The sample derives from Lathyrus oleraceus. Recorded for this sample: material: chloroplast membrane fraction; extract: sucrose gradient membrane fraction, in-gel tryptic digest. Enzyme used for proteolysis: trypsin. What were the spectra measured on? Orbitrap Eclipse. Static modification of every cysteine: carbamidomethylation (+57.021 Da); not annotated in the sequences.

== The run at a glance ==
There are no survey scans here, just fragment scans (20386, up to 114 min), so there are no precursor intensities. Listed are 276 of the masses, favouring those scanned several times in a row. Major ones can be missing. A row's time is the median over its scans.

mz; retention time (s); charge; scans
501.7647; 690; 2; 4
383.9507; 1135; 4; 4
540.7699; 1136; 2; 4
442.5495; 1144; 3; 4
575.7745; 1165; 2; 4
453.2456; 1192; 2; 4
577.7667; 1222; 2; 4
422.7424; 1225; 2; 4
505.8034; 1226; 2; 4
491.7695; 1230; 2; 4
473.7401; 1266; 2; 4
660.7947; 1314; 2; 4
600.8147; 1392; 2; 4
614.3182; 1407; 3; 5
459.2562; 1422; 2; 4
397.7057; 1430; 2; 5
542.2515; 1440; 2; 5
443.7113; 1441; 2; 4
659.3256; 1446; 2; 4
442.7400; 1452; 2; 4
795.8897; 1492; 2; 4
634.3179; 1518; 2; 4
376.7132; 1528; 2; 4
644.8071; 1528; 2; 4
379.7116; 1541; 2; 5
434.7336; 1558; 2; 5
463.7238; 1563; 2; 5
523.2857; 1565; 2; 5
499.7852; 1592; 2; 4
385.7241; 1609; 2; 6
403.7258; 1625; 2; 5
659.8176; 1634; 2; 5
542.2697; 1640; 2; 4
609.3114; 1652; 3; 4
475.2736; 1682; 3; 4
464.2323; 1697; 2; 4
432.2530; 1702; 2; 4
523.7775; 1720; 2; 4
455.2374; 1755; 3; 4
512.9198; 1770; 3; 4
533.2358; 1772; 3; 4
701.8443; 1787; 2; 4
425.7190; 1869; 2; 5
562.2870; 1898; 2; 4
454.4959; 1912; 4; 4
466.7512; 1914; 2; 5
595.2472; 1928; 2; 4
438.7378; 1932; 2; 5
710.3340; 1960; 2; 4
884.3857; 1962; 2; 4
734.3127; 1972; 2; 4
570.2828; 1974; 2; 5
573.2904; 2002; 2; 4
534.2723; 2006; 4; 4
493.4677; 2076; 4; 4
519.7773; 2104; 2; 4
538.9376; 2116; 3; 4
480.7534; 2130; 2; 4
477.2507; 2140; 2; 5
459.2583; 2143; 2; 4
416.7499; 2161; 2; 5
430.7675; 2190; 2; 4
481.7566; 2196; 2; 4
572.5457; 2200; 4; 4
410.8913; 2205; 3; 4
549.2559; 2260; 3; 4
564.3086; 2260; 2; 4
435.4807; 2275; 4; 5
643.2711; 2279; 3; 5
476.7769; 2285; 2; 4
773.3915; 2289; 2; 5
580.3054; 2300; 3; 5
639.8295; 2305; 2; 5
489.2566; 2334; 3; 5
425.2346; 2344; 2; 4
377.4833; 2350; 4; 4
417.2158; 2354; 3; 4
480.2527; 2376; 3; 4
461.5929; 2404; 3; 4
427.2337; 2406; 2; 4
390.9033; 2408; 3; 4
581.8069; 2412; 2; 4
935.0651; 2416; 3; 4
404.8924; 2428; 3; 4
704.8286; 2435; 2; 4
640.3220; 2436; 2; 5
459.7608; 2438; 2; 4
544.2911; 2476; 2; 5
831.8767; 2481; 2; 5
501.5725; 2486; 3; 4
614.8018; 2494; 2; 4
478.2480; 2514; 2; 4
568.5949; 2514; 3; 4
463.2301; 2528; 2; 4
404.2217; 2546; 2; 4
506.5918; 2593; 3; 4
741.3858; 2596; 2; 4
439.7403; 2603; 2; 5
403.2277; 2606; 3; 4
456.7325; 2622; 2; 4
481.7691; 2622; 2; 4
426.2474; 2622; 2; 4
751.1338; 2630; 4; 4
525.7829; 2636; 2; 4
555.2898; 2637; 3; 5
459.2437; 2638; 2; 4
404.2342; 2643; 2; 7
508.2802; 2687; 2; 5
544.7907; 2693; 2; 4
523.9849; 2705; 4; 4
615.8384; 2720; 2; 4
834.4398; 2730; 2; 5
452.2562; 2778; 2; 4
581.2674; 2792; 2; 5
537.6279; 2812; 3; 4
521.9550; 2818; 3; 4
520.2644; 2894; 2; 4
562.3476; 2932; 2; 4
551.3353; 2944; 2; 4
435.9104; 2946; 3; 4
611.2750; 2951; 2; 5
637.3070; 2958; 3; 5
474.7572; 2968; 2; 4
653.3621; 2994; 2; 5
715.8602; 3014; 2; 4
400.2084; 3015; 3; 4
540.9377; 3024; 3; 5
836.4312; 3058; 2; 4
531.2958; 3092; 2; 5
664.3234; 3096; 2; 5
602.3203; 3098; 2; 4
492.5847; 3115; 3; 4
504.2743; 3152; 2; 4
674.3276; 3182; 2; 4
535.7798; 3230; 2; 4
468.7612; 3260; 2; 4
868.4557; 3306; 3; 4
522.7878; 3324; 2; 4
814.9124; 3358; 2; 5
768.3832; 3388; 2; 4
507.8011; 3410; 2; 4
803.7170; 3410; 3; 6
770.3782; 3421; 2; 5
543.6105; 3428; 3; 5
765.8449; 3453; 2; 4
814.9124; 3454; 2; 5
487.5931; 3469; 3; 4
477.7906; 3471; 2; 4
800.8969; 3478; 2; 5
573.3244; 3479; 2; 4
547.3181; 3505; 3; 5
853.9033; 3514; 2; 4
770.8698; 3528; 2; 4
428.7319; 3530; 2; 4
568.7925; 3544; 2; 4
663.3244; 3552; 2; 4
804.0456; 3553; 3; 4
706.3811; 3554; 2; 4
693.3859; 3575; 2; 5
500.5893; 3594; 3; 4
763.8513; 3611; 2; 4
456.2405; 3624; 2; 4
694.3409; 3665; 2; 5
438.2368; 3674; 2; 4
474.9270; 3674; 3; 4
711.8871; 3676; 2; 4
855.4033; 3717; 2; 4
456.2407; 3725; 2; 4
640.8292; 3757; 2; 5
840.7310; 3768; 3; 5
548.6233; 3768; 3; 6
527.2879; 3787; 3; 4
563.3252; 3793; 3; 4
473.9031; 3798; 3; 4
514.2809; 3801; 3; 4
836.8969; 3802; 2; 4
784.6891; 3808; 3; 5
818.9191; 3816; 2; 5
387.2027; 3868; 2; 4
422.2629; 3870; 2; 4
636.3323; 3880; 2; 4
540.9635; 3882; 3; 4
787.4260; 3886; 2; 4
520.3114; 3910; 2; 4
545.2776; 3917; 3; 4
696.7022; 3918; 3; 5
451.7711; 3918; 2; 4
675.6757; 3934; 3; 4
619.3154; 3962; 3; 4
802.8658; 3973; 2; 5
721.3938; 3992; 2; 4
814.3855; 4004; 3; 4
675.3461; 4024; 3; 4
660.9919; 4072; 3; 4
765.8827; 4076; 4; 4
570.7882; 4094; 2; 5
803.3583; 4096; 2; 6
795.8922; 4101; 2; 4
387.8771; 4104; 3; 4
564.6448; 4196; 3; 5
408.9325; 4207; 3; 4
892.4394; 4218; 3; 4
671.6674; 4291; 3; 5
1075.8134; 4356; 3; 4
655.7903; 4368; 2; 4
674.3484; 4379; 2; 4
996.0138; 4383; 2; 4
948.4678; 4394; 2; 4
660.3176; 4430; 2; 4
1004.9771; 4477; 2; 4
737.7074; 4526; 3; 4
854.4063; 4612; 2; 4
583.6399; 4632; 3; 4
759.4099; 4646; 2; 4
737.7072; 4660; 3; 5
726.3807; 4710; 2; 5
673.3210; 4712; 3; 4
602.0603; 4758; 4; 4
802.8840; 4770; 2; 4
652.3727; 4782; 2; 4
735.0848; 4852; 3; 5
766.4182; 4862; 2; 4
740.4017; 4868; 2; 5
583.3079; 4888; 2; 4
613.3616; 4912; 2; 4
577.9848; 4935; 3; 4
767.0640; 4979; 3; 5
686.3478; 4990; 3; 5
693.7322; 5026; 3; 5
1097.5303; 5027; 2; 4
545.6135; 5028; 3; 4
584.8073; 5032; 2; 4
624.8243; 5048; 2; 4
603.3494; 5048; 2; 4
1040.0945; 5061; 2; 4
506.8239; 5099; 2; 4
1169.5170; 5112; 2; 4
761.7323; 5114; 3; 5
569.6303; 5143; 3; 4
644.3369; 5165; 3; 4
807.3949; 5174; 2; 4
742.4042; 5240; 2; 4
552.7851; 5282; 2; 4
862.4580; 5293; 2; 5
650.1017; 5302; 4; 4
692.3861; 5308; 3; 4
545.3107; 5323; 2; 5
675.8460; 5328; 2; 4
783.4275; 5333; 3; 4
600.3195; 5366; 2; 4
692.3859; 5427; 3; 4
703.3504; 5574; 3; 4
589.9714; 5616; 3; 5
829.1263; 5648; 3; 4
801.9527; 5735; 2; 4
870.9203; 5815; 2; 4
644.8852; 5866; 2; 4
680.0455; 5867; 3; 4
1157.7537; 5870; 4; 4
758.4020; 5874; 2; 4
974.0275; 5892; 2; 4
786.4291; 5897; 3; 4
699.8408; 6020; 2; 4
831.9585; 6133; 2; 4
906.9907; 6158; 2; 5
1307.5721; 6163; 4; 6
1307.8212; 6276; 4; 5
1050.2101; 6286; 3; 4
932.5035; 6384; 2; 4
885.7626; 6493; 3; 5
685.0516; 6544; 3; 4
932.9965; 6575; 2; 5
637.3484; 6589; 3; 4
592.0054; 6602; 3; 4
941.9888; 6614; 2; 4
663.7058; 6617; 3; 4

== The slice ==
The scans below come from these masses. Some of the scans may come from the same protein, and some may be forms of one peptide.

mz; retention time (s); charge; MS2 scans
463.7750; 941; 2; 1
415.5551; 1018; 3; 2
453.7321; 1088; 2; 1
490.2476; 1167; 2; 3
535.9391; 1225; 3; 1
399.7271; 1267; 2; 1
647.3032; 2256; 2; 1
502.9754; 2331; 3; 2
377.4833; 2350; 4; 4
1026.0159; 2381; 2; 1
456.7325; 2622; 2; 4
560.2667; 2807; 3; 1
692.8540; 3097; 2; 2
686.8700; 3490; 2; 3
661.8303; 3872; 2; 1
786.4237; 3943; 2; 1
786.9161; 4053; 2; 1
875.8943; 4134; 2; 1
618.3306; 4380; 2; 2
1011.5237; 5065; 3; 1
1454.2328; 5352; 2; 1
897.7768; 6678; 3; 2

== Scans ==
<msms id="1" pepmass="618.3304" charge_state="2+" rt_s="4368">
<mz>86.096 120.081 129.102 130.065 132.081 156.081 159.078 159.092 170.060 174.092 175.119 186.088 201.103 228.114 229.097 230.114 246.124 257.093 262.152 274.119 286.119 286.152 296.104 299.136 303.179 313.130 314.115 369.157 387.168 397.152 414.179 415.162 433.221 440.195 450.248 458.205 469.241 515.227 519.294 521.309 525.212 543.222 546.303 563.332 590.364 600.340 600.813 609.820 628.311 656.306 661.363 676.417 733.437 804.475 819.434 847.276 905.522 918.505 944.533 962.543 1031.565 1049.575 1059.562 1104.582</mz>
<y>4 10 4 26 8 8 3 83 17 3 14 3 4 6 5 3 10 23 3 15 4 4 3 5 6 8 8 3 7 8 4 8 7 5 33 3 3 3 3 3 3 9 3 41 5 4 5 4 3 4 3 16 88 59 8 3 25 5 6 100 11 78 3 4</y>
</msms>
Candidate: WSGTAGLIFQR (0.99)
From: Outer envelope protein 80 (KIW84_057916, A0A9D4X4X6)
What each peak is:
- y1, 175.119
- y2, 303.179
- y3, 450.248
- y4, 563.332
- y5, 676.417
- y6, 733.437
- y7, 804.475
- y8, 905.522
- y9, 962.543
- y10, 1049.575
- b2, 274.119
- y2-NH3, 286.152
- y3-NH3, 433.221
- y4-NH3, 546.303
- y9-H2O, 944.533
- y10-H2O, 1031.565
- b3-H2O, 313.130
- b4-H2O, 414.179
- a2, 246.124
- parent-NH3²⁺, 609.820
- int GT, 159.078
- int GTA, 230.114
- imm(L/I), 86.096
- imm(F), 120.081
- imm(W), 159.092

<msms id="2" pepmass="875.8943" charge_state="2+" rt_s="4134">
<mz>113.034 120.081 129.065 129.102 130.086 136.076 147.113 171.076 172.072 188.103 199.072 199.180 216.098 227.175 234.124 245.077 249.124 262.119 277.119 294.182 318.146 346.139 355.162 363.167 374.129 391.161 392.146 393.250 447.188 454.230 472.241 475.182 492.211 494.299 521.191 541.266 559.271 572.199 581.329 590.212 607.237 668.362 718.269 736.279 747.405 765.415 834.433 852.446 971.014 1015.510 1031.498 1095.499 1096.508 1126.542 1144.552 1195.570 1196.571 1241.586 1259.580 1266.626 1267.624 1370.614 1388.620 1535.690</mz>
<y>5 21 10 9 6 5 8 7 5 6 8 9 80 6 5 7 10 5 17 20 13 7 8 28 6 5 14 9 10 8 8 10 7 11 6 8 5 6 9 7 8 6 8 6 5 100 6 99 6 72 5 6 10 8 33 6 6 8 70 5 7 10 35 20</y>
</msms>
Candidate: TNFEDEYSPSSTVFK (0.99)
From: Uncharacterized protein (KIW84_032157, A0A9D4XUD1)
What each peak is:
- y1, 147.113
- y2, 294.182
- y3, 393.250
- y4, 494.299
- y5, 581.329
- y6, 668.362
- y7, 765.415
- y8, 852.446
- y9, 1015.510
- y10, 1144.552
- y11, 1259.580
- y12, 1388.620
- y13, 1535.690
- b2, 216.098
- b3, 363.167
- b4, 492.211
- b5, 607.237
- b6, 736.279
- y1-H2O, 129.102
- y1-NH3, 130.086
- y7-H2O, 747.405
- y8-H2O, 834.433
- y10-H2O, 1126.542
- y12-H2O, 1370.614
- b2-NH3, 199.072
- b3-NH3, 346.139
- b4-NH3, 475.182
- b5-NH3, 590.212
- b6-H2O, 718.269
- a2, 188.103
- int NF-CO, 234.124
- int ED, 245.077
- int FE-CO, 249.124
- int NF, 262.119
- int FE, 277.119
- int NFE, 391.161
- int FED, 392.146
- int PSSTV, 472.241
- int FEDE, 521.191
- imm(F), 120.081
- imm(Y), 136.076

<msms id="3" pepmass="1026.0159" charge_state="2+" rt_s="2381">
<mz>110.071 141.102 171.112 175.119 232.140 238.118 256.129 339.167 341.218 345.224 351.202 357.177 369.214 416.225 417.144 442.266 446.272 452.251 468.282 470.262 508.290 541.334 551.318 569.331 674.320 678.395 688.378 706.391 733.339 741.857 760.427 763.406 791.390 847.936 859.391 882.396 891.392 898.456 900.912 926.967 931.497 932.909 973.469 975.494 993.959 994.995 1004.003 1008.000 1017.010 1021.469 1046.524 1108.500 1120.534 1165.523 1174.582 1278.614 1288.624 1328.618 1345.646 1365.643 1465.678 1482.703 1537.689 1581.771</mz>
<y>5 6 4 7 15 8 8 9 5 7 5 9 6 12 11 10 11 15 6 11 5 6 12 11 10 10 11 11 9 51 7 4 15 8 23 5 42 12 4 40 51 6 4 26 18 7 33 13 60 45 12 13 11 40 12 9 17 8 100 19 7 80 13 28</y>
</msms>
Candidate: TPGTIVHGNQDGNSNLTIGR (0.70) / TPGTLVHGNQDGNSNLTIGR (0.25)
Leucine and isoleucine cannot be told apart here.
From: Outer envelope protein 80 (KIW84_057916, A0A9D4X4X6)
What each peak is (top candidate):
- y1, 175.119
- y2, 232.140
- y3, 345.224
- y4, 446.272
- y7, 760.427
- y9, 931.497
- y10, 1046.524
- y11, 1174.582
- y12, 1288.624
- y13, 1345.646
- y14, 1482.703
- y14²⁺, 741.857
- y15, 1581.771
- y15²⁺, 791.390
- y16²⁺, 847.936
- y17²⁺, 898.456
- y18²⁺, 926.967
- y19²⁺, 975.494
- b3, 256.129
- b4, 357.177
- b5, 470.262
- b6, 569.331
- b7, 706.391
- b8, 763.406
- b11, 1120.534
- y13-NH3, 1328.618
- y14-NH3, 1465.678
- y14-NH3²⁺, 733.339
- b3-H2O, 238.118
- b4-H2O, 339.167
- b5-H2O, 452.251
- b6-H2O, 551.318
- b7-H2O, 688.378
- a2, 171.112
- a5, 442.266
- a6, 541.334
- a7, 678.395
- parent-H2O²⁺, 1017.010
- int PGTI, 369.214
- int PGTIV, 468.282
- imm(H), 110.071

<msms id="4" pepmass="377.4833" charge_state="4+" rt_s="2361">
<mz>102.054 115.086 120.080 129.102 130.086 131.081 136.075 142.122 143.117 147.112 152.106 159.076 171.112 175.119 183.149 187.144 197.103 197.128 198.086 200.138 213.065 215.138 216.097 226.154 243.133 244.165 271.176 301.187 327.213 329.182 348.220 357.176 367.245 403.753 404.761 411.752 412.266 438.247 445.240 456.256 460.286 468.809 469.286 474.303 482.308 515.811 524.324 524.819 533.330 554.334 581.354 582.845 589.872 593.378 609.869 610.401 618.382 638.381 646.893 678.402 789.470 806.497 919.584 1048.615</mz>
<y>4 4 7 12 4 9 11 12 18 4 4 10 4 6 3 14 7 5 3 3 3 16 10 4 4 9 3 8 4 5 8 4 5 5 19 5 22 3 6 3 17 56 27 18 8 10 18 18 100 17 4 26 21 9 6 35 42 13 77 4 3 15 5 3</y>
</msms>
Candidate: ITGGIELGRPIRPK (0.99)
From: Outer envelope protein 80 (KIW84_057916, A0A9D4X4X6)
What each peak is:
- y1, 147.112
- y2, 244.165
- y5, 610.401
- y7²⁺, 412.266
- y8²⁺, 468.809
- y9²⁺, 533.330
- y10²⁺, 589.872
- y11²⁺, 618.382
- y12²⁺, 646.893
- b2, 215.138
- b4, 329.182
- b11²⁺, 554.334
- y1-H2O, 129.102
- y1-NH3, 130.086
- y2-H2O, 226.154
- y5-NH3, 593.378
- y7-NH3, 806.497
- y7-NH3²⁺, 403.753
- y8-NH3, 919.584
- y9-H2O²⁺, 524.324
- y9-NH3²⁺, 524.819
- y10-NH3²⁺, 581.354
- y11-NH3²⁺, 609.869
- y12-NH3²⁺, 638.381
- b2-H2O, 197.128
- a2, 187.144
- a4, 301.187
- int TG-CO, 131.081
- int GI-CO, 143.117
- int TG, 159.076
- int GI, 171.112
- int TGG-H2O, 198.086
- int TGG, 216.097
- int IE, 243.133
- int LGR, 327.213
- int GGIE, 357.176
- int RPI, 367.245
- int ELGR, 456.256
- imm(E), 102.054

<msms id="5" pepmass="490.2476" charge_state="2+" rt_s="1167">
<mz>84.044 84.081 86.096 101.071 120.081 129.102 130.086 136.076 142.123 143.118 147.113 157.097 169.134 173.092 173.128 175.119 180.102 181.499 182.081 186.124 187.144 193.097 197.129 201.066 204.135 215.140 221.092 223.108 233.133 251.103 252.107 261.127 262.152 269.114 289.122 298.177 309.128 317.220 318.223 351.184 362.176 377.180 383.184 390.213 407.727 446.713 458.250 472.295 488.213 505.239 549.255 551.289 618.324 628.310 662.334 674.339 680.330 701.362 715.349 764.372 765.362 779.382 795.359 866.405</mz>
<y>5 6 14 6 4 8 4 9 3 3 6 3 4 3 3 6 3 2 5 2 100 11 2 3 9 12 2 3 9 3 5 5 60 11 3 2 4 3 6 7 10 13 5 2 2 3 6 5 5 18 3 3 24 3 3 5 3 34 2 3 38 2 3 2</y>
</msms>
Candidate: TIM[+15.9949]IQN[+0.9840]SR (0.99)
From: Outer envelope protein 80 (KIW84_057916, A0A9D4X4X6)
What each peak is:
- y1, 175.119
- y2, 262.152
- y3, 377.180
- y4, 505.239
- y5, 618.324
- y6, 765.362
- y6²⁺, 383.184
- b2, 215.140
- b3, 362.176
- y4-NH3, 488.213
- y6-CH4SO, 701.362
- y6-CH4SO²⁺, 351.184
- b2-H2O, 197.129
- b3-CH4SO, 298.177
- a2, 187.144
- parent-CH4SO²⁺, 458.250
- int IM[+15.9949]-CO, 233.133
- int IM[+15.9949], 261.127
- imm(Q-NH3), 84.044
- imm(L/I), 86.096
- imm(Q), 101.071

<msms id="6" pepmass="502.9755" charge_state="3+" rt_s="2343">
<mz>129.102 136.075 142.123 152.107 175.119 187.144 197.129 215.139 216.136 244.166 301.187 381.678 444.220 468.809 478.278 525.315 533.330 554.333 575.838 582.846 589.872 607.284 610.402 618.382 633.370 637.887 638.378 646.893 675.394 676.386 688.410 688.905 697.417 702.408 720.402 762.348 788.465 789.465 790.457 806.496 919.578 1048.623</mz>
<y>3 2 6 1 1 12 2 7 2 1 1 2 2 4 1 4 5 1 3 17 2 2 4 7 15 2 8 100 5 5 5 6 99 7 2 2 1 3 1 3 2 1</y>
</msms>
The same neutral mass as scan 4, at another charge and at about the same time. Recurring here: scan 4's b11²⁺, y2, y5, y8²⁺, y9²⁺, y10²⁺, y11²⁺ and y12²⁺.
Candidate: ITGGIELGRPIRPK (0.99)
From: Outer envelope protein 80 (KIW84_057916, A0A9D4X4X6)
What each peak is:
- y2, 244.166
- y5, 610.402
- y8²⁺, 468.809
- y9²⁺, 533.330
- y10²⁺, 589.872
- y11²⁺, 618.382
- y12²⁺, 646.893
- y13²⁺, 697.417
- b2, 215.139
- b11²⁺, 554.333
- y1-H2O, 129.102
- y7-NH3, 806.496
- y8-NH3, 919.578
- y9-NH3, 1048.623
- y12-H2O²⁺, 637.887
- y12-NH3²⁺, 638.378
- y13-H2O²⁺, 688.410
- y13-NH3²⁺, 688.905
- b2-H2O, 197.129
- a2, 187.144

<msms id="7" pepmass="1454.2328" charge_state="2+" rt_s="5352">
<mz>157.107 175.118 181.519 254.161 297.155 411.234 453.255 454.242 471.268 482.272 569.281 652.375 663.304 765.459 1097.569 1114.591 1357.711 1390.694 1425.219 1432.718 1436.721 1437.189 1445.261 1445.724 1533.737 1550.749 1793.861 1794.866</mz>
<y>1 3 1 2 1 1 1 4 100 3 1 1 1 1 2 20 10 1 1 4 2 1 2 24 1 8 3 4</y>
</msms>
Candidate: RPVEAVIFSDYGTDLGSGSTVLGDPAGAR (0.90)
From: Outer envelope protein 80 (KIW84_057916, A0A9D4X4X6)
What each peak is:
- y1, 175.118
- y5, 471.268
- y15, 1357.711
- y19, 1793.861
- b2, 254.161
- b4, 482.272
- b6, 652.375
- b7, 765.459
- b10, 1114.591
- b14, 1550.749
- y1-H2O, 157.107
- y5-NH3, 454.242
- b10-NH3, 1097.569
- b14-NH3, 1533.737
- parent-NH3²⁺, 1445.724
- int PAGA, 297.155
- y19 13C, 1794.866

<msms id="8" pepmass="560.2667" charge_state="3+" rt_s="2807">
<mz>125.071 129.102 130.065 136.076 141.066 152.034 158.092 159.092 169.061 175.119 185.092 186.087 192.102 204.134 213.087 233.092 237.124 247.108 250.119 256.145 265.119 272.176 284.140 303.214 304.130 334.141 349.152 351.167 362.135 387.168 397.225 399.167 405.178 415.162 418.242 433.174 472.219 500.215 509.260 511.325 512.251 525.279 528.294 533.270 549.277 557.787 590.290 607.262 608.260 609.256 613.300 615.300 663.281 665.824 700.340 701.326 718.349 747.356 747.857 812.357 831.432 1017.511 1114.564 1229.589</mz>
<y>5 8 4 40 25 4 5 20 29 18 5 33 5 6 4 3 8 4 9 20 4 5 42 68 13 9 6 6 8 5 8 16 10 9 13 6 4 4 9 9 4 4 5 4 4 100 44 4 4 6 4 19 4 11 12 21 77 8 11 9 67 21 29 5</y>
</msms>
Candidate: ANYTDPWIQGDDKR (0.99)
From: Outer envelope protein 80 (KIW84_057916, A0A9D4X4X6)
What each peak is:
- y1, 175.119
- y2, 303.214
- y3, 418.242
- y4, 533.270
- y5, 590.290
- y6, 718.349
- y7, 831.432
- y8, 1017.511
- y8²⁺, 509.260
- y9, 1114.564
- y9²⁺, 557.787
- y10, 1229.589
- y10²⁺, 615.300
- y11²⁺, 665.824
- y12²⁺, 747.356
- b2, 186.087
- b3, 349.152
- y6-H2O, 700.340
- y6-NH3, 701.326
- y6-NH3²⁺, 351.167
- y9-NH3²⁺, 549.277
- b2-NH3, 169.061
- b4-NH3, 433.174
- a2, 158.092
- int DP-CO, 185.092
- int DP, 213.087
- int YT-CO, 237.124
- int YT-H2O, 247.108
- int PW-CO, 256.145
- int YT, 265.119
- int PW, 284.140
- int PWI, 397.225
- int DPW, 399.167
- int TDPW, 500.215
- int DPWI, 512.251
- int PWIQ, 525.279
- imm(Y), 136.076
- imm(W), 159.092
- y12²⁺ 13C, 747.857

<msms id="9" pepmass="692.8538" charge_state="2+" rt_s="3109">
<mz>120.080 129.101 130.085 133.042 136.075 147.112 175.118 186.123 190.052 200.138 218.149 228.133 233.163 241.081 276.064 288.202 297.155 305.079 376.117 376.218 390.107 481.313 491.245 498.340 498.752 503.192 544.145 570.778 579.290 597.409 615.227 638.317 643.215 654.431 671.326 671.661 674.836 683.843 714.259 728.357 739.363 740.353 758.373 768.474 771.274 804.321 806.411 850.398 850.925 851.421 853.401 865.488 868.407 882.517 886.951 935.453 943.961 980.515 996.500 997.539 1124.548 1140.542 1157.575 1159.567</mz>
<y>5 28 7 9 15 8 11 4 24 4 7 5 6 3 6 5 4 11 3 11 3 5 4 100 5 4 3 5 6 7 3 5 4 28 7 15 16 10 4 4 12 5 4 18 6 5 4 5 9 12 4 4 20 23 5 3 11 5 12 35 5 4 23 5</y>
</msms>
Candidate: AGVCDNNGVPIIR (0.99)
From: Outer envelope protein 80 (KIW84_057916, A0A9D4X4X6)
What each peak is:
- y1, 175.118
- y2, 288.202
- y4, 498.340
- y5, 597.409
- y6, 654.431
- y7, 768.474
- y8, 882.517
- y9, 997.539
- y10, 1157.575
- y10²⁺, 579.290
- b3, 228.133
- b5, 503.192
- y4-NH3, 481.313
- y8-NH3, 865.488
- y9-NH3, 980.515
- y10-NH3, 1140.542
- y10-NH3²⁺, 570.778
- b8-NH3, 771.274
- a3, 200.138
- parent-H2O²⁺, 683.843
- int CD, 276.064
- int CDN, 390.107
- imm(C(cam)), 133.042

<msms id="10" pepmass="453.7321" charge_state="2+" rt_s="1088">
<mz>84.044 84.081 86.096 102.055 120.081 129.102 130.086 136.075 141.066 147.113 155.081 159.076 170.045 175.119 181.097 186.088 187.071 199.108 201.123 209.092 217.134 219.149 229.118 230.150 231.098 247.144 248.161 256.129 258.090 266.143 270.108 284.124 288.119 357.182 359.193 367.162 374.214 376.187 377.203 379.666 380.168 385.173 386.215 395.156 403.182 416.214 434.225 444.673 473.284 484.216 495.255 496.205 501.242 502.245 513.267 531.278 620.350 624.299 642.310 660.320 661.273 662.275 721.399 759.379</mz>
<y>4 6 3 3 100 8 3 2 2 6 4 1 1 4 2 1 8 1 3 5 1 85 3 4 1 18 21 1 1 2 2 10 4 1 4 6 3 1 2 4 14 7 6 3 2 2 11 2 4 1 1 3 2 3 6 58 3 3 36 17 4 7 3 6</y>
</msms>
Candidate: FVEPGETK (0.99)
From: 3-isopropylmalate dehydratase (KIW84_077062, A0A9D5A355)
What each peak is:
- y1, 147.113
- y2, 248.161
- y3, 377.203
- y4, 434.225
- y5, 531.278
- y5²⁺, 266.143
- y6, 660.320
- b2, 247.144
- b3, 376.187
- y1-H2O, 129.102
- y1-NH3, 130.086
- y2-H2O, 230.150
- y3-H2O, 359.193
- y4-H2O, 416.214
- y5-H2O, 513.267
- y6-H2O, 642.310
- a2, 219.149
- int PG, 155.081
- int GE-CO, 159.076
- int GE, 187.071
- int VE-CO, 201.123
- int VE, 229.118
- int ET, 231.098
- int GET-H2O, 270.108
- int EPG, 284.124
- int GET, 288.119
- int PGET, 385.173
- imm(E-H2O), 84.044
- imm(K-NH3), 84.081
- imm(E), 102.055
- imm(F), 120.081

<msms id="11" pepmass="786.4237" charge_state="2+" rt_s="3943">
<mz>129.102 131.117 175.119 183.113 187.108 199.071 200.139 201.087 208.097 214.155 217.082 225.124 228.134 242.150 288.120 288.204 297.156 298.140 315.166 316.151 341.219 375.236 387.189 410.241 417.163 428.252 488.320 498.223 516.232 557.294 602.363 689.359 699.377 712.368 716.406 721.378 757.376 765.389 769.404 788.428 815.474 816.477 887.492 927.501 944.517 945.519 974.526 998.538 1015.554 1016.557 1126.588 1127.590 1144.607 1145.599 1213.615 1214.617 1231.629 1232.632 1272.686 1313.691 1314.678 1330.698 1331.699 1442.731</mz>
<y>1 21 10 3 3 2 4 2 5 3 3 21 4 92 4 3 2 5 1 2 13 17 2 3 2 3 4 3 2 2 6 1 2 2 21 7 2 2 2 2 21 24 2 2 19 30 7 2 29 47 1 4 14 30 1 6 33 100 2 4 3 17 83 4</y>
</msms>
Candidate: LQVSEAEVNNISIR (0.99)
From: Outer envelope protein 80 (KIW84_057916, A0A9D4X4X6)
What each peak is:
- y1, 175.119
- y2, 288.204
- y3, 375.236
- y4, 488.320
- y5, 602.363
- y6, 716.406
- y7, 815.474
- y8, 944.517
- y9, 1015.554
- y10, 1144.607
- y11, 1231.629
- y12, 1330.698
- b2, 242.150
- b3, 341.219
- b4, 428.252
- b5, 557.294
- b7, 757.376
- y6-NH3, 699.377
- y10-H2O, 1126.588
- y11-H2O, 1213.615
- b2-NH3, 225.124
- b4-H2O, 410.241
- a2, 214.155
- int VS, 187.108
- int SE-H2O, 199.071
- int QV-CO, 200.139
- int EA, 201.087
- int SE, 217.082
- int QV, 228.134
- int SEA, 288.120
- int QVS-H2O, 297.156
- int VSE-H2O, 298.140
- int QVS, 315.166
- int VSE, 316.151
- int VSEA, 387.189
- int SEAE, 417.163

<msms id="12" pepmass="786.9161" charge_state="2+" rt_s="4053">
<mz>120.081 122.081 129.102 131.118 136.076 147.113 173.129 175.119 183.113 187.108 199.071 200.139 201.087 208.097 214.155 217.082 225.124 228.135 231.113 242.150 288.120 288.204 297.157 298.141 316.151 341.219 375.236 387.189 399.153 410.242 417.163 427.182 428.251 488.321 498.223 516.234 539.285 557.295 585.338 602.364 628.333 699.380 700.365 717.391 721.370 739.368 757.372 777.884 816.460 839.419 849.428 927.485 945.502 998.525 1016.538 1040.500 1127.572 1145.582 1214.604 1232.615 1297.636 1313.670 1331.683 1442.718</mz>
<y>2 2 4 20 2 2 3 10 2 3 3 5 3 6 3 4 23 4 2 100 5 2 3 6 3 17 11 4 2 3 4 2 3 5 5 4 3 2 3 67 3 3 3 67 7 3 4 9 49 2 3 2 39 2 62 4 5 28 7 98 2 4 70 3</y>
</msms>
Compared with scan 11, the neutral mass is about 0.98 Da heavier. Recurring here: that scan's b4, b5, b7, y1, y2, y3, y4 and y5. Moved by the same mass: that scan's y6 to 717.391, y7 to 816.460, y8 to 945.502, y9 to 1016.538, y10 to 1145.582.
Candidate: LQVSEAEVN[+0.9840]NISIR (0.99)
From: Outer envelope protein 80 (KIW84_057916, A0A9D4X4X6)
What each peak is:
- y1, 175.119
- y2, 288.204
- y3, 375.236
- y4, 488.321
- y5, 602.364
- y6, 717.391
- y7, 816.460
- y8, 945.502
- y9, 1016.538
- y10, 1145.582
- y11, 1232.615
- y12, 1331.683
- b2, 242.150
- b3, 341.219
- b4, 428.251
- b5, 557.295
- b6, 628.333
- b7, 757.372
- y5-NH3, 585.338
- y6-H2O, 699.380
- y6-NH3, 700.365
- y8-H2O, 927.485
- y9-H2O, 998.525
- y10-H2O, 1127.572
- y11-H2O, 1214.604
- y12-H2O, 1313.670
- y13-NH3, 1442.718
- y13-H2O²⁺, 721.370
- b2-NH3, 225.124
- b4-H2O, 410.242
- b5-H2O, 539.285
- b7-H2O, 739.368
- b8-NH3, 839.419
- a2, 214.155
- int VS, 187.108
- int SE-H2O, 199.071
- int QV-CO, 200.139
- int EA, 201.087
- int SE, 217.082
- int QV, 228.135
- int SEA, 288.120
- int VSE-H2O, 298.141
- int VSE, 316.151
- int VSEA, 387.189
- int SEAE, 417.163

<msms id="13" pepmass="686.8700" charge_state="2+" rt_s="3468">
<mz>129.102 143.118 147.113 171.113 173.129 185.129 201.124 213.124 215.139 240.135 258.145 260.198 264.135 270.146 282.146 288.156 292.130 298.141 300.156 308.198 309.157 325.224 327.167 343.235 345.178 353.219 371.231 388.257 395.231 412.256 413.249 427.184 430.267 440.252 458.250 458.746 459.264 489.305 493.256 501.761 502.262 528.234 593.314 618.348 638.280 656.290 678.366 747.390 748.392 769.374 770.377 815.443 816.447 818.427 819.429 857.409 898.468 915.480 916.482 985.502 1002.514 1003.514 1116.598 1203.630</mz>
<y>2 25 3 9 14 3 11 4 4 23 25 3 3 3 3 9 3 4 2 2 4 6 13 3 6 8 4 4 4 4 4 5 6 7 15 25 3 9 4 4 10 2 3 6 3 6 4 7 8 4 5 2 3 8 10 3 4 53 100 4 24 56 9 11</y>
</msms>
Candidate: GLSLSPAEETQLK (0.99)
From: Outer envelope protein 80 (KIW84_057916, A0A9D4X4X6)
What each peak is:
- y1, 147.113
- y2, 260.198
- y3, 388.257
- y4, 489.305
- y5, 618.348
- y6, 747.390
- y7, 818.427
- y8, 915.480
- y9, 1002.514
- y9²⁺, 501.761
- b2, 171.113
- b3, 258.145
- b4, 371.231
- y1-H2O, 129.102
- b3-H2O, 240.135
- b4-H2O, 353.219
- b5-H2O, 440.252
- a2, 143.118
- a4, 343.235
- int SLS-H2O, 270.146
- int SLS, 288.156
- int PAE, 298.141
- int PAEE, 427.184
- int PAEET, 528.234
- int PAEETQ, 656.290

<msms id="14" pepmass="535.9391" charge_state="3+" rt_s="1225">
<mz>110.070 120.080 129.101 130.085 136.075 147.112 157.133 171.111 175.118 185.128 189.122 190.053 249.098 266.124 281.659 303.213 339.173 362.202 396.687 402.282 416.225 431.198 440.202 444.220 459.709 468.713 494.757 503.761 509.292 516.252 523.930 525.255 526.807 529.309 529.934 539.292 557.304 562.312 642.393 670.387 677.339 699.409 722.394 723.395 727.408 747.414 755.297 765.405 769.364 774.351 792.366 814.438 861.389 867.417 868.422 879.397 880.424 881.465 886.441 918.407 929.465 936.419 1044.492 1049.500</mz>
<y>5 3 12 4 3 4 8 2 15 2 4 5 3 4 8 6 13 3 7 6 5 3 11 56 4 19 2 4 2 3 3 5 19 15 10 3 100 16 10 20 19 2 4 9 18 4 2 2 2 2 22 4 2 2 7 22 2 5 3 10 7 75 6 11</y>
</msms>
Candidate: RASELLGSDDCVKR (0.99)
From: Uncharacterized protein (KIW84_032157, A0A9D4XUD1)
What each peak is:
- y1, 175.118
- y2, 303.213
- y3, 402.282
- y4, 562.312
- y4²⁺, 281.659
- y5, 677.339
- y5²⁺, 339.173
- y6, 792.366
- y6²⁺, 396.687
- y7, 879.397
- y7²⁺, 440.202
- y8, 936.419
- y8²⁺, 468.713
- y9, 1049.500
- y9²⁺, 525.255
- b4, 444.220
- b5, 557.304
- b6, 670.387
- b7, 727.408
- b8, 814.438
- b9, 929.465
- b10, 1044.492
- y6-H2O, 774.351
- y7-H2O, 861.389
- y7-H2O²⁺, 431.198
- y8-H2O, 918.407
- y8-H2O²⁺, 459.709
- y9-H2O²⁺, 516.252
- b5-H2O, 539.292
- a4, 416.225
- a5, 529.309
- a6, 642.393
- a7, 699.409
- parent-H2O³⁺, 529.934
- int LG, 171.111

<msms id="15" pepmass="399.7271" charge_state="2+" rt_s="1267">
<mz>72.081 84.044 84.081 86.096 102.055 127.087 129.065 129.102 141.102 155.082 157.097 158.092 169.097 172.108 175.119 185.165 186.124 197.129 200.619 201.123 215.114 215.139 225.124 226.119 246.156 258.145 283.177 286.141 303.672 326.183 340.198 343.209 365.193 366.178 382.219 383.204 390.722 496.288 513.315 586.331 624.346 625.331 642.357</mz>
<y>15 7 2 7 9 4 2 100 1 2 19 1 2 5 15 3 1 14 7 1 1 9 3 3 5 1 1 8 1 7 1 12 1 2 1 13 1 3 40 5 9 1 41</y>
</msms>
Candidate: GVEIGPAR (0.99)
From: Outer envelope protein 80 (KIW84_057916, A0A9D4X4X6)
What each peak is:
- y1, 175.119
- y2, 246.156
- y3, 343.209
- y4²⁺, 200.619
- y5, 513.315
- y6, 642.357
- b2, 157.097
- b3, 286.141
- y1-NH3, 158.092
- y3-NH3, 326.183
- y4-H2O, 382.219
- y4-NH3, 383.204
- y5-NH3, 496.288
- y6-NH3, 625.331
- a2, 129.102
- a3, 258.145
- parent-H2O²⁺, 390.722
- int GP-CO, 127.087
- int PA-CO, 141.102
- int GP, 155.082
- int PA, 169.097
- int GPA, 226.119
- imm(V), 72.081
- imm(E-H2O), 84.044
- imm(L/I), 86.096
- imm(E), 102.055
- y4²⁺ 13C, 201.123

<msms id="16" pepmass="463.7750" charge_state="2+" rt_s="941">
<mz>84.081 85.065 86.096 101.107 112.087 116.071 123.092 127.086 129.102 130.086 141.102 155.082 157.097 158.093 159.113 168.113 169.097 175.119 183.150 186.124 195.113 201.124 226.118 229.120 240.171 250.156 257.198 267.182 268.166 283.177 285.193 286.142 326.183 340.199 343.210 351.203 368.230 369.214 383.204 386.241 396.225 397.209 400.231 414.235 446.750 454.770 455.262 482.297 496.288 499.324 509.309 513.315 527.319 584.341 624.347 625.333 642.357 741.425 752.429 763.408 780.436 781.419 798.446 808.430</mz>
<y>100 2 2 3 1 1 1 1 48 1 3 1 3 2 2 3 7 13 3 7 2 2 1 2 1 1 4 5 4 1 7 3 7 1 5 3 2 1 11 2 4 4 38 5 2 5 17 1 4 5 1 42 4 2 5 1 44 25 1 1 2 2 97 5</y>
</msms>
Compared with scan 15, the neutral mass is about 128.10 Da heavier. Recurring here: scan 15's y1, y3, y5 and y6. Moved by the same mass: that scan's b2 to 285.193 (b3 here), b3 to 414.235 (b4 here).
Candidate: KGVEIGPAR (0.99)
From: Outer envelope protein 80 (KIW84_057916, A0A9D4X4X6)
What each peak is:
- y1, 175.119
- y3, 343.210
- y4, 400.231
- y5, 513.315
- y6, 642.357
- y7, 741.425
- y8, 798.446
- b2, 186.124
- b3, 285.193
- b4, 414.235
- b5, 527.319
- b6, 584.341
- b8, 752.429
- y1-NH3, 158.093
- y3-NH3, 326.183
- y4-NH3, 383.204
- y5-NH3, 496.288
- y6-H2O, 624.347
- y6-NH3, 625.333
- y8-H2O, 780.436
- y8-NH3, 781.419
- b2-H2O, 168.113
- b2-NH3, 169.097
- b3-H2O, 267.182
- b3-NH3, 268.166
- b4-H2O, 396.225
- b4-NH3, 397.209
- b5-H2O, 509.309
- a1, 101.107
- a3, 257.198
- a4, 386.241
- a5, 499.324
- parent-H2O²⁺, 454.770
- parent-NH3²⁺, 455.262
- int GP-CO, 127.086
- int GV-CO, 129.102
- int GP, 155.082
- int GV, 157.097
- int VE-CO, 201.124
- int GPA, 226.118
- int VE, 229.120
- int GVE, 286.142
- imm(K-NH3), 84.081
- imm(L/I), 86.096
- imm(R-NH3), 112.087

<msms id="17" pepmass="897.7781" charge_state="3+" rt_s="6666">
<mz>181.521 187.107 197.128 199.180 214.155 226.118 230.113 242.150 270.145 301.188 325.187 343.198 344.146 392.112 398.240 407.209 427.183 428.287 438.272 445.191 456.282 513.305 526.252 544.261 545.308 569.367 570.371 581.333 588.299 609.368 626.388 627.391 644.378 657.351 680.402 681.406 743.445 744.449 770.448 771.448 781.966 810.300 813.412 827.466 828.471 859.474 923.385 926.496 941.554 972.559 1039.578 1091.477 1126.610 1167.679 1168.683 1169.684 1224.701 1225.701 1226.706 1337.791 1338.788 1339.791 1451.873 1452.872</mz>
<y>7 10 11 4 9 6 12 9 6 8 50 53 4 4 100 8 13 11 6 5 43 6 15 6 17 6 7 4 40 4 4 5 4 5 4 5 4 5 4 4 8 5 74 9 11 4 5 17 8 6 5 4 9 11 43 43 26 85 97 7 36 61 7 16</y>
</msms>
Candidate: DVETVLTM[+15.9949]GIM[+15.9949]EDVSIIPQPADTGK (0.90)
From: Outer envelope protein 80 (KIW84_057916, A0A9D4X4X6)
What each peak is:
- y6, 588.299
- y8, 813.412
- y8²⁺, 407.209
- y9, 926.496
- y10, 1039.578
- y11, 1126.610
- b3, 344.146
- b4, 445.191
- b5, 544.261
- b6, 657.351
- b4-H2O, 427.183
- b5-H2O, 526.252
- a2, 187.107
- int M[+15.9949]ED, 392.112
Probable second peptide in the scan: ITQIIGPVLDVVFPPGK [z=2] - y3 301.188, b3 343.198, y4 398.240, b4 456.282, y5 545.308, b5 569.367, b6 626.388, y6 644.378, y7 743.445, y11 1167.679, y12 1224.701, y13 1337.791

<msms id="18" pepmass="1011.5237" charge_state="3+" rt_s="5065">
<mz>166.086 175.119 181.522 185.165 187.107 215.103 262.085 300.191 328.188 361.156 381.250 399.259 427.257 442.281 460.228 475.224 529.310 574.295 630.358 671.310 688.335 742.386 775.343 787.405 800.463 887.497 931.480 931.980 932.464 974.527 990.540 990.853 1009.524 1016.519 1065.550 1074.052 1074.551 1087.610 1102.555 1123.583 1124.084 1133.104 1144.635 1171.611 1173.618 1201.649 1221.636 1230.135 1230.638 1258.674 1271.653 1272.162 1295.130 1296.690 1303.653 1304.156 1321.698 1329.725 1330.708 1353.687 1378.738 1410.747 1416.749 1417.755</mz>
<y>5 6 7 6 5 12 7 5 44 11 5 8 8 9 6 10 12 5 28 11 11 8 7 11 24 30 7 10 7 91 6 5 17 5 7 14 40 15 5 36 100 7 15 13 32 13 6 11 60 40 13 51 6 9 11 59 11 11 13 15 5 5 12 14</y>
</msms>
Candidate: VDLVM[+15.9949]NVVERPSGGFSAGGGISSGITSGPLR (0.99)
From: Outer envelope protein 80 (KIW84_057916, A0A9D4X4X6)
What each peak is:
- y1, 175.119
- y4, 442.281
- y5, 529.310
- y6, 630.358
- y8, 800.463
- y9, 887.497
- y10, 974.527
- y11, 1087.610
- y12, 1144.635
- y13, 1201.649
- y14, 1258.674
- y15, 1329.725
- y16, 1416.749
- y21²⁺, 931.480
- y22²⁺, 1009.524
- y23²⁺, 1074.052
- y24²⁺, 1123.583
- y26²⁺, 1230.135
- y27²⁺, 1303.653
- b2, 215.103
- b3, 328.188
- b4, 427.257
- b5, 574.295
- b6, 688.335
- b7, 787.405
- b10, 1171.611
- y26-NH3²⁺, 1221.636
- y27-CH4SO²⁺, 1271.653
- y27-NH3²⁺, 1295.130
- b6-NH3, 671.310
- a2, 187.107
- a3, 300.191
- a4, 399.259
- int M[+15.9949]N, 262.085
- int VM[+15.9949]N, 361.156
- int DLVM[+15.9949], 475.224
- y21²⁺ 13C, 931.980
- y16 13C, 1417.755

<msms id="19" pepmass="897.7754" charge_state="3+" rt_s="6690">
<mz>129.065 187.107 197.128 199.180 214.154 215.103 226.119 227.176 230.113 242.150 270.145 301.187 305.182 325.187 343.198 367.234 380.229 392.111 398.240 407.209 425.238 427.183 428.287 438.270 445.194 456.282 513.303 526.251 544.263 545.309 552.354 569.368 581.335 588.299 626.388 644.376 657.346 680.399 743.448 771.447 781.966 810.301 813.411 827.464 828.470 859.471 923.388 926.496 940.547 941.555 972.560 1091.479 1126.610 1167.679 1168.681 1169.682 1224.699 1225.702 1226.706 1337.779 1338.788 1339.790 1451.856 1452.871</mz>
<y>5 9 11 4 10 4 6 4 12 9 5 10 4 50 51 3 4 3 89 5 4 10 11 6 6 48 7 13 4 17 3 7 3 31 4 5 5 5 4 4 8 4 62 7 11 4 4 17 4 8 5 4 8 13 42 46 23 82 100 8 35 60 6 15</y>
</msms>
Same precursor as scan 17 and at about the same time. Shared peaks include that scan's b4, b5, b6, y6, y8, y8²⁺, y9 and y11.
Candidate: DVETVLTM[+15.9949]GIM[+15.9949]EDVSIIPQPADTGK (0.90)
From: Outer envelope protein 80 (KIW84_057916, A0A9D4X4X6)
What each peak is:
- y3, 305.182
- y6, 588.299
- y8, 813.411
- y8²⁺, 407.209
- y9, 926.496
- y11, 1126.610
- b2, 215.103
- b4, 445.194
- b5, 544.263
- b6, 657.346
- b4-H2O, 427.183
- b5-H2O, 526.251
- a2, 187.107
- int M[+15.9949]ED, 392.111
Probable second peptide in the scan: ITQIIGPVLDVVFPPGK [z=2] - y3 301.187, b3 343.198, y4 398.240, b4 456.282, y5 545.309, b5 569.368, b6 626.388, y6 644.376, y7 743.448, y11 1167.679, y12 1224.699, y13 1337.779

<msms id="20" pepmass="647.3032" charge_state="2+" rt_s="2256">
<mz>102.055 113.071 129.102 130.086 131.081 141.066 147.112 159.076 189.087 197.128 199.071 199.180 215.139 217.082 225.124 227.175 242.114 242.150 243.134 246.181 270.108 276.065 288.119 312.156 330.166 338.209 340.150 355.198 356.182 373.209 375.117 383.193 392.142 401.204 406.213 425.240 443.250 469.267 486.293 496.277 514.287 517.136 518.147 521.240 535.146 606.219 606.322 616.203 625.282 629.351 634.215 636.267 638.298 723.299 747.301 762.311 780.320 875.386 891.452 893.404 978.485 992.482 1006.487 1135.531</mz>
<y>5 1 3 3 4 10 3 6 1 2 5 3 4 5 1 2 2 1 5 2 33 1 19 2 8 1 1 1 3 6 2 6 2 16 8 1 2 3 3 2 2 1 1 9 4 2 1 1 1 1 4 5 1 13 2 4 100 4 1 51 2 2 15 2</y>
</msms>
Candidate: ASELLGSDDCVK (0.99)
From: Uncharacterized protein (KIW84_032157, A0A9D4XUD1)
What each peak is:
- y1, 147.112
- y2, 246.181
- y3, 406.213
- y4, 521.240
- y5, 636.267
- y6, 723.299
- y7, 780.320
- y8, 893.404
- y9, 1006.487
- y10, 1135.531
- b2, 159.076
- b3, 288.119
- b4, 401.204
- b5, 514.287
- y1-H2O, 129.102
- y1-NH3, 130.086
- y7-H2O, 762.311
- y8-H2O, 875.386
- b2-H2O, 141.066
- b3-H2O, 270.108
- b4-H2O, 383.193
- b5-H2O, 496.277
- a2, 131.081
- a4, 373.209
- a5, 486.293
- parent-H2O²⁺, 638.298
- int SE-CO, 189.087
- int SE-H2O, 199.071
- int LL-CO, 199.180
- int EL-CO, 215.139
- int SE, 217.082
- int EL-H2O, 225.124
- int LL, 227.175
- int EL, 243.134
- int DC, 276.065
- int SEL-H2O, 312.156
- int SEL, 330.166
- int GSDD, 375.117
- int SELL, 443.250
- imm(E), 102.055

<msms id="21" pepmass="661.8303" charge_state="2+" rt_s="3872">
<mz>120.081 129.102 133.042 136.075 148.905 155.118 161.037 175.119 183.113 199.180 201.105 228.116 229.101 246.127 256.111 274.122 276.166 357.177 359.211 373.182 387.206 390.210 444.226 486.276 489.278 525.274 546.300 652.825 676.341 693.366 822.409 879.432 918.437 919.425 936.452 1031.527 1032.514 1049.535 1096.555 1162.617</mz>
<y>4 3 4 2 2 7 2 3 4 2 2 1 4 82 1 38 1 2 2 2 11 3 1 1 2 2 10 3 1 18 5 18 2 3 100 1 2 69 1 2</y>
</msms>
Candidate: CLIGGEFGVNTR (0.99)
From: Uncharacterized protein (KIW84_032157, A0A9D4XUD1)
What each peak is:
- y1, 175.119
- y2, 276.166
- y3, 390.210
- y4, 489.278
- y5, 546.300
- y6, 693.366
- y7, 822.409
- y8, 879.432
- y9, 936.452
- y10, 1049.535
- y10²⁺, 525.274
- y11, 1162.617
- b2, 274.122
- b3, 387.206
- b4, 444.226
- y3-NH3, 373.182
- y6-NH3, 676.341
- y9-H2O, 918.437
- y9-NH3, 919.425
- y10-H2O, 1031.527
- y10-NH3, 1032.514
- b2-H2O, 256.111
- a1, 133.042
- a2, 246.127
- a3, 359.211
- parent-H2O²⁺, 652.825
- int IGGE, 357.177
- imm(F), 120.081

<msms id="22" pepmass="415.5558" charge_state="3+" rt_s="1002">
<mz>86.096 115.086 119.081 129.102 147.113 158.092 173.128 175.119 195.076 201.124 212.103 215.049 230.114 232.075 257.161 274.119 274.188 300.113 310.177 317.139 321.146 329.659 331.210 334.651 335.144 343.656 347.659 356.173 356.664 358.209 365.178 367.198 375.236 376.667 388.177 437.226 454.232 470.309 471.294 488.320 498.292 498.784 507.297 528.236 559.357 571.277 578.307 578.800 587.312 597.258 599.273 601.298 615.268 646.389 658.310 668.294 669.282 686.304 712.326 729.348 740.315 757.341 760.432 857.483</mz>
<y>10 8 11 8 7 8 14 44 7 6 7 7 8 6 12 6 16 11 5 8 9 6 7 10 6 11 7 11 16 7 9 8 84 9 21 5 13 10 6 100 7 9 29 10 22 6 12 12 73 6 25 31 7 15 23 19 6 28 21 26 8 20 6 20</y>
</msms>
Candidate: ACRPNSALTVR (0.99)
From: Outer envelope protein 80 (KIW84_057916, A0A9D4X4X6)
What each peak is:
- y1, 175.119
- y2, 274.188
- y3, 375.236
- y4, 488.320
- y5, 559.357
- y6, 646.389
- y7, 760.432
- y8, 857.483
- y9²⁺, 507.297
- y10²⁺, 587.312
- b2, 232.075
- b3, 388.177
- b5, 599.273
- b6, 686.304
- b6²⁺, 343.656
- b7, 757.341
- y1-NH3, 158.092
- y2-NH3, 257.161
- y3-NH3, 358.209
- y4-H2O, 470.309
- y4-NH3, 471.294
- y9-H2O²⁺, 498.292
- y9-NH3²⁺, 498.784
- y10-H2O²⁺, 578.307
- y10-NH3²⁺, 578.800
- b6-H2O, 668.294
- b6-NH3, 669.282
- b6-H2O²⁺, 334.651
- b6-NH3²⁺, 335.144
- b7-NH3, 740.315
- a5, 571.277
- a6, 658.310
- a7, 729.348
- int TV-CO, 173.128
- int TV, 201.124
- int PN, 212.103
- int CR, 317.139
- int CRPN, 528.236
- imm(L/I), 86.096

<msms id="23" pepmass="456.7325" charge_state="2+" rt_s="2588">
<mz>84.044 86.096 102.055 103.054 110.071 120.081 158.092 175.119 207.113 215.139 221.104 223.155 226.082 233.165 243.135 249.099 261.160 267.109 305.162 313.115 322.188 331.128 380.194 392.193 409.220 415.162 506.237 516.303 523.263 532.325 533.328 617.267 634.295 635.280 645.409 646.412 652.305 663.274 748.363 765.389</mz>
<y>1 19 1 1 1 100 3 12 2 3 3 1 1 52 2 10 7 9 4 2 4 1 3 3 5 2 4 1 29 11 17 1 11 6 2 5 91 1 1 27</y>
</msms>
Candidate: FLENSFR (0.99)
From: Outer envelope protein 80 (KIW84_057916, A0A9D4X4X6)
What each peak is:
- y1, 175.119
- y2, 322.188
- y3, 409.220
- y4, 523.263
- y5, 652.305
- y6, 765.389
- b2, 261.160
- y1-NH3, 158.092
- y2-NH3, 305.162
- y3-NH3, 392.193
- y4-NH3, 506.237
- y5-H2O, 634.295
- y5-NH3, 635.280
- y6-NH3, 748.363
- a2, 233.165
- int LE-CO, 215.139
- int LE, 243.135
- int ENS-H2O, 313.115
- int ENS, 331.128
- imm(E-H2O), 84.044
- imm(L/I), 86.096
- imm(E), 102.055
- imm(F), 120.081

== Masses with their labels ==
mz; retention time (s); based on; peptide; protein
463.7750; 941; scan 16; KGVEIGPAR; Outer envelope protein 80 (A0A9D4X4X6)
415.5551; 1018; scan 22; ACRPNSALTVR; Outer envelope protein 80 (A0A9D4X4X6)
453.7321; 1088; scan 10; FVEPGETK; 3-isopropylmalate dehydratase (A0A9D5A355)
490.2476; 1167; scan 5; TIM[+15.9949]IQN[+0.9840]SR; Outer envelope protein 80 (A0A9D4X4X6)
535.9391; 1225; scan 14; RASELLGSDDCVKR; Uncharacterized protein (A0A9D4XUD1)
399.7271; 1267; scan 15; GVEIGPAR; Outer envelope protein 80 (A0A9D4X4X6)
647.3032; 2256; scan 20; ASELLGSDDCVK; Uncharacterized protein (A0A9D4XUD1)
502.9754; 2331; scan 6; ITGGIELGRPIRPK; Outer envelope protein 80 (A0A9D4X4X6)
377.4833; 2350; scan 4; ITGGIELGRPIRPK; Outer envelope protein 80 (A0A9D4X4X6)
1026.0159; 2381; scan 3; TPGTIVHGNQDGNSNLTIGR (I or L uncertain); Outer envelope protein 80 (A0A9D4X4X6)
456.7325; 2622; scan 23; FLENSFR; Outer envelope protein 80 (A0A9D4X4X6)
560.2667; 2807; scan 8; ANYTDPWIQGDDKR; Outer envelope protein 80 (A0A9D4X4X6)
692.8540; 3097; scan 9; AGVCDNNGVPIIR; Outer envelope protein 80 (A0A9D4X4X6)
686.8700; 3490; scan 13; GLSLSPAEETQLK; Outer envelope protein 80 (A0A9D4X4X6)
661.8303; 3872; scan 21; CLIGGEFGVNTR; Uncharacterized protein (A0A9D4XUD1)
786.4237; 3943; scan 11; LQVSEAEVNNISIR; Outer envelope protein 80 (A0A9D4X4X6)
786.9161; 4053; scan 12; LQVSEAEVN[+0.9840]NISIR; Outer envelope protein 80 (A0A9D4X4X6)
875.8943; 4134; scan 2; TNFEDEYSPSSTVFK; Uncharacterized protein (A0A9D4XUD1)
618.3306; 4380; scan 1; WSGTAGLIFQR; Outer envelope protein 80 (A0A9D4X4X6)
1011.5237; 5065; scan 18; VDLVM[+15.9949]NVVERPSGGFSAGGGISSGITSGPLR; Outer envelope protein 80 (A0A9D4X4X6)
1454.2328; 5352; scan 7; RPVEAVIFSDYGTDLGSGSTVLGDPAGAR; Outer envelope protein 80 (A0A9D4X4X6)
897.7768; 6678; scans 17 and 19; DVETVLTM[+15.9949]GIM[+15.9949]EDVSIIPQPADTGK; Outer envelope protein 80 (A0A9D4X4X6)

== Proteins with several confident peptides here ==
- Scans 1, 3, 4, 5, 6, 7, 8, 9, 11, 12, 13, 15, 16, 17, 18, 19, 22 and 23: 15 peptides of Outer envelope protein 80 (KIW84_057916, A0A9D4X4X6). These scans cover residues 111-123, 161-171, 227-233, 278-291, 330-385, 420-433, 437-502, 565-573 and 628-656 of its 700 residues.
- Scans 2, 14, 20 and 21: 4 peptides of Uncharacterized protein (KIW84_032157, A0A9D4XUD1). These scans cover residues 10-24 and 175-200 of its 211 residues.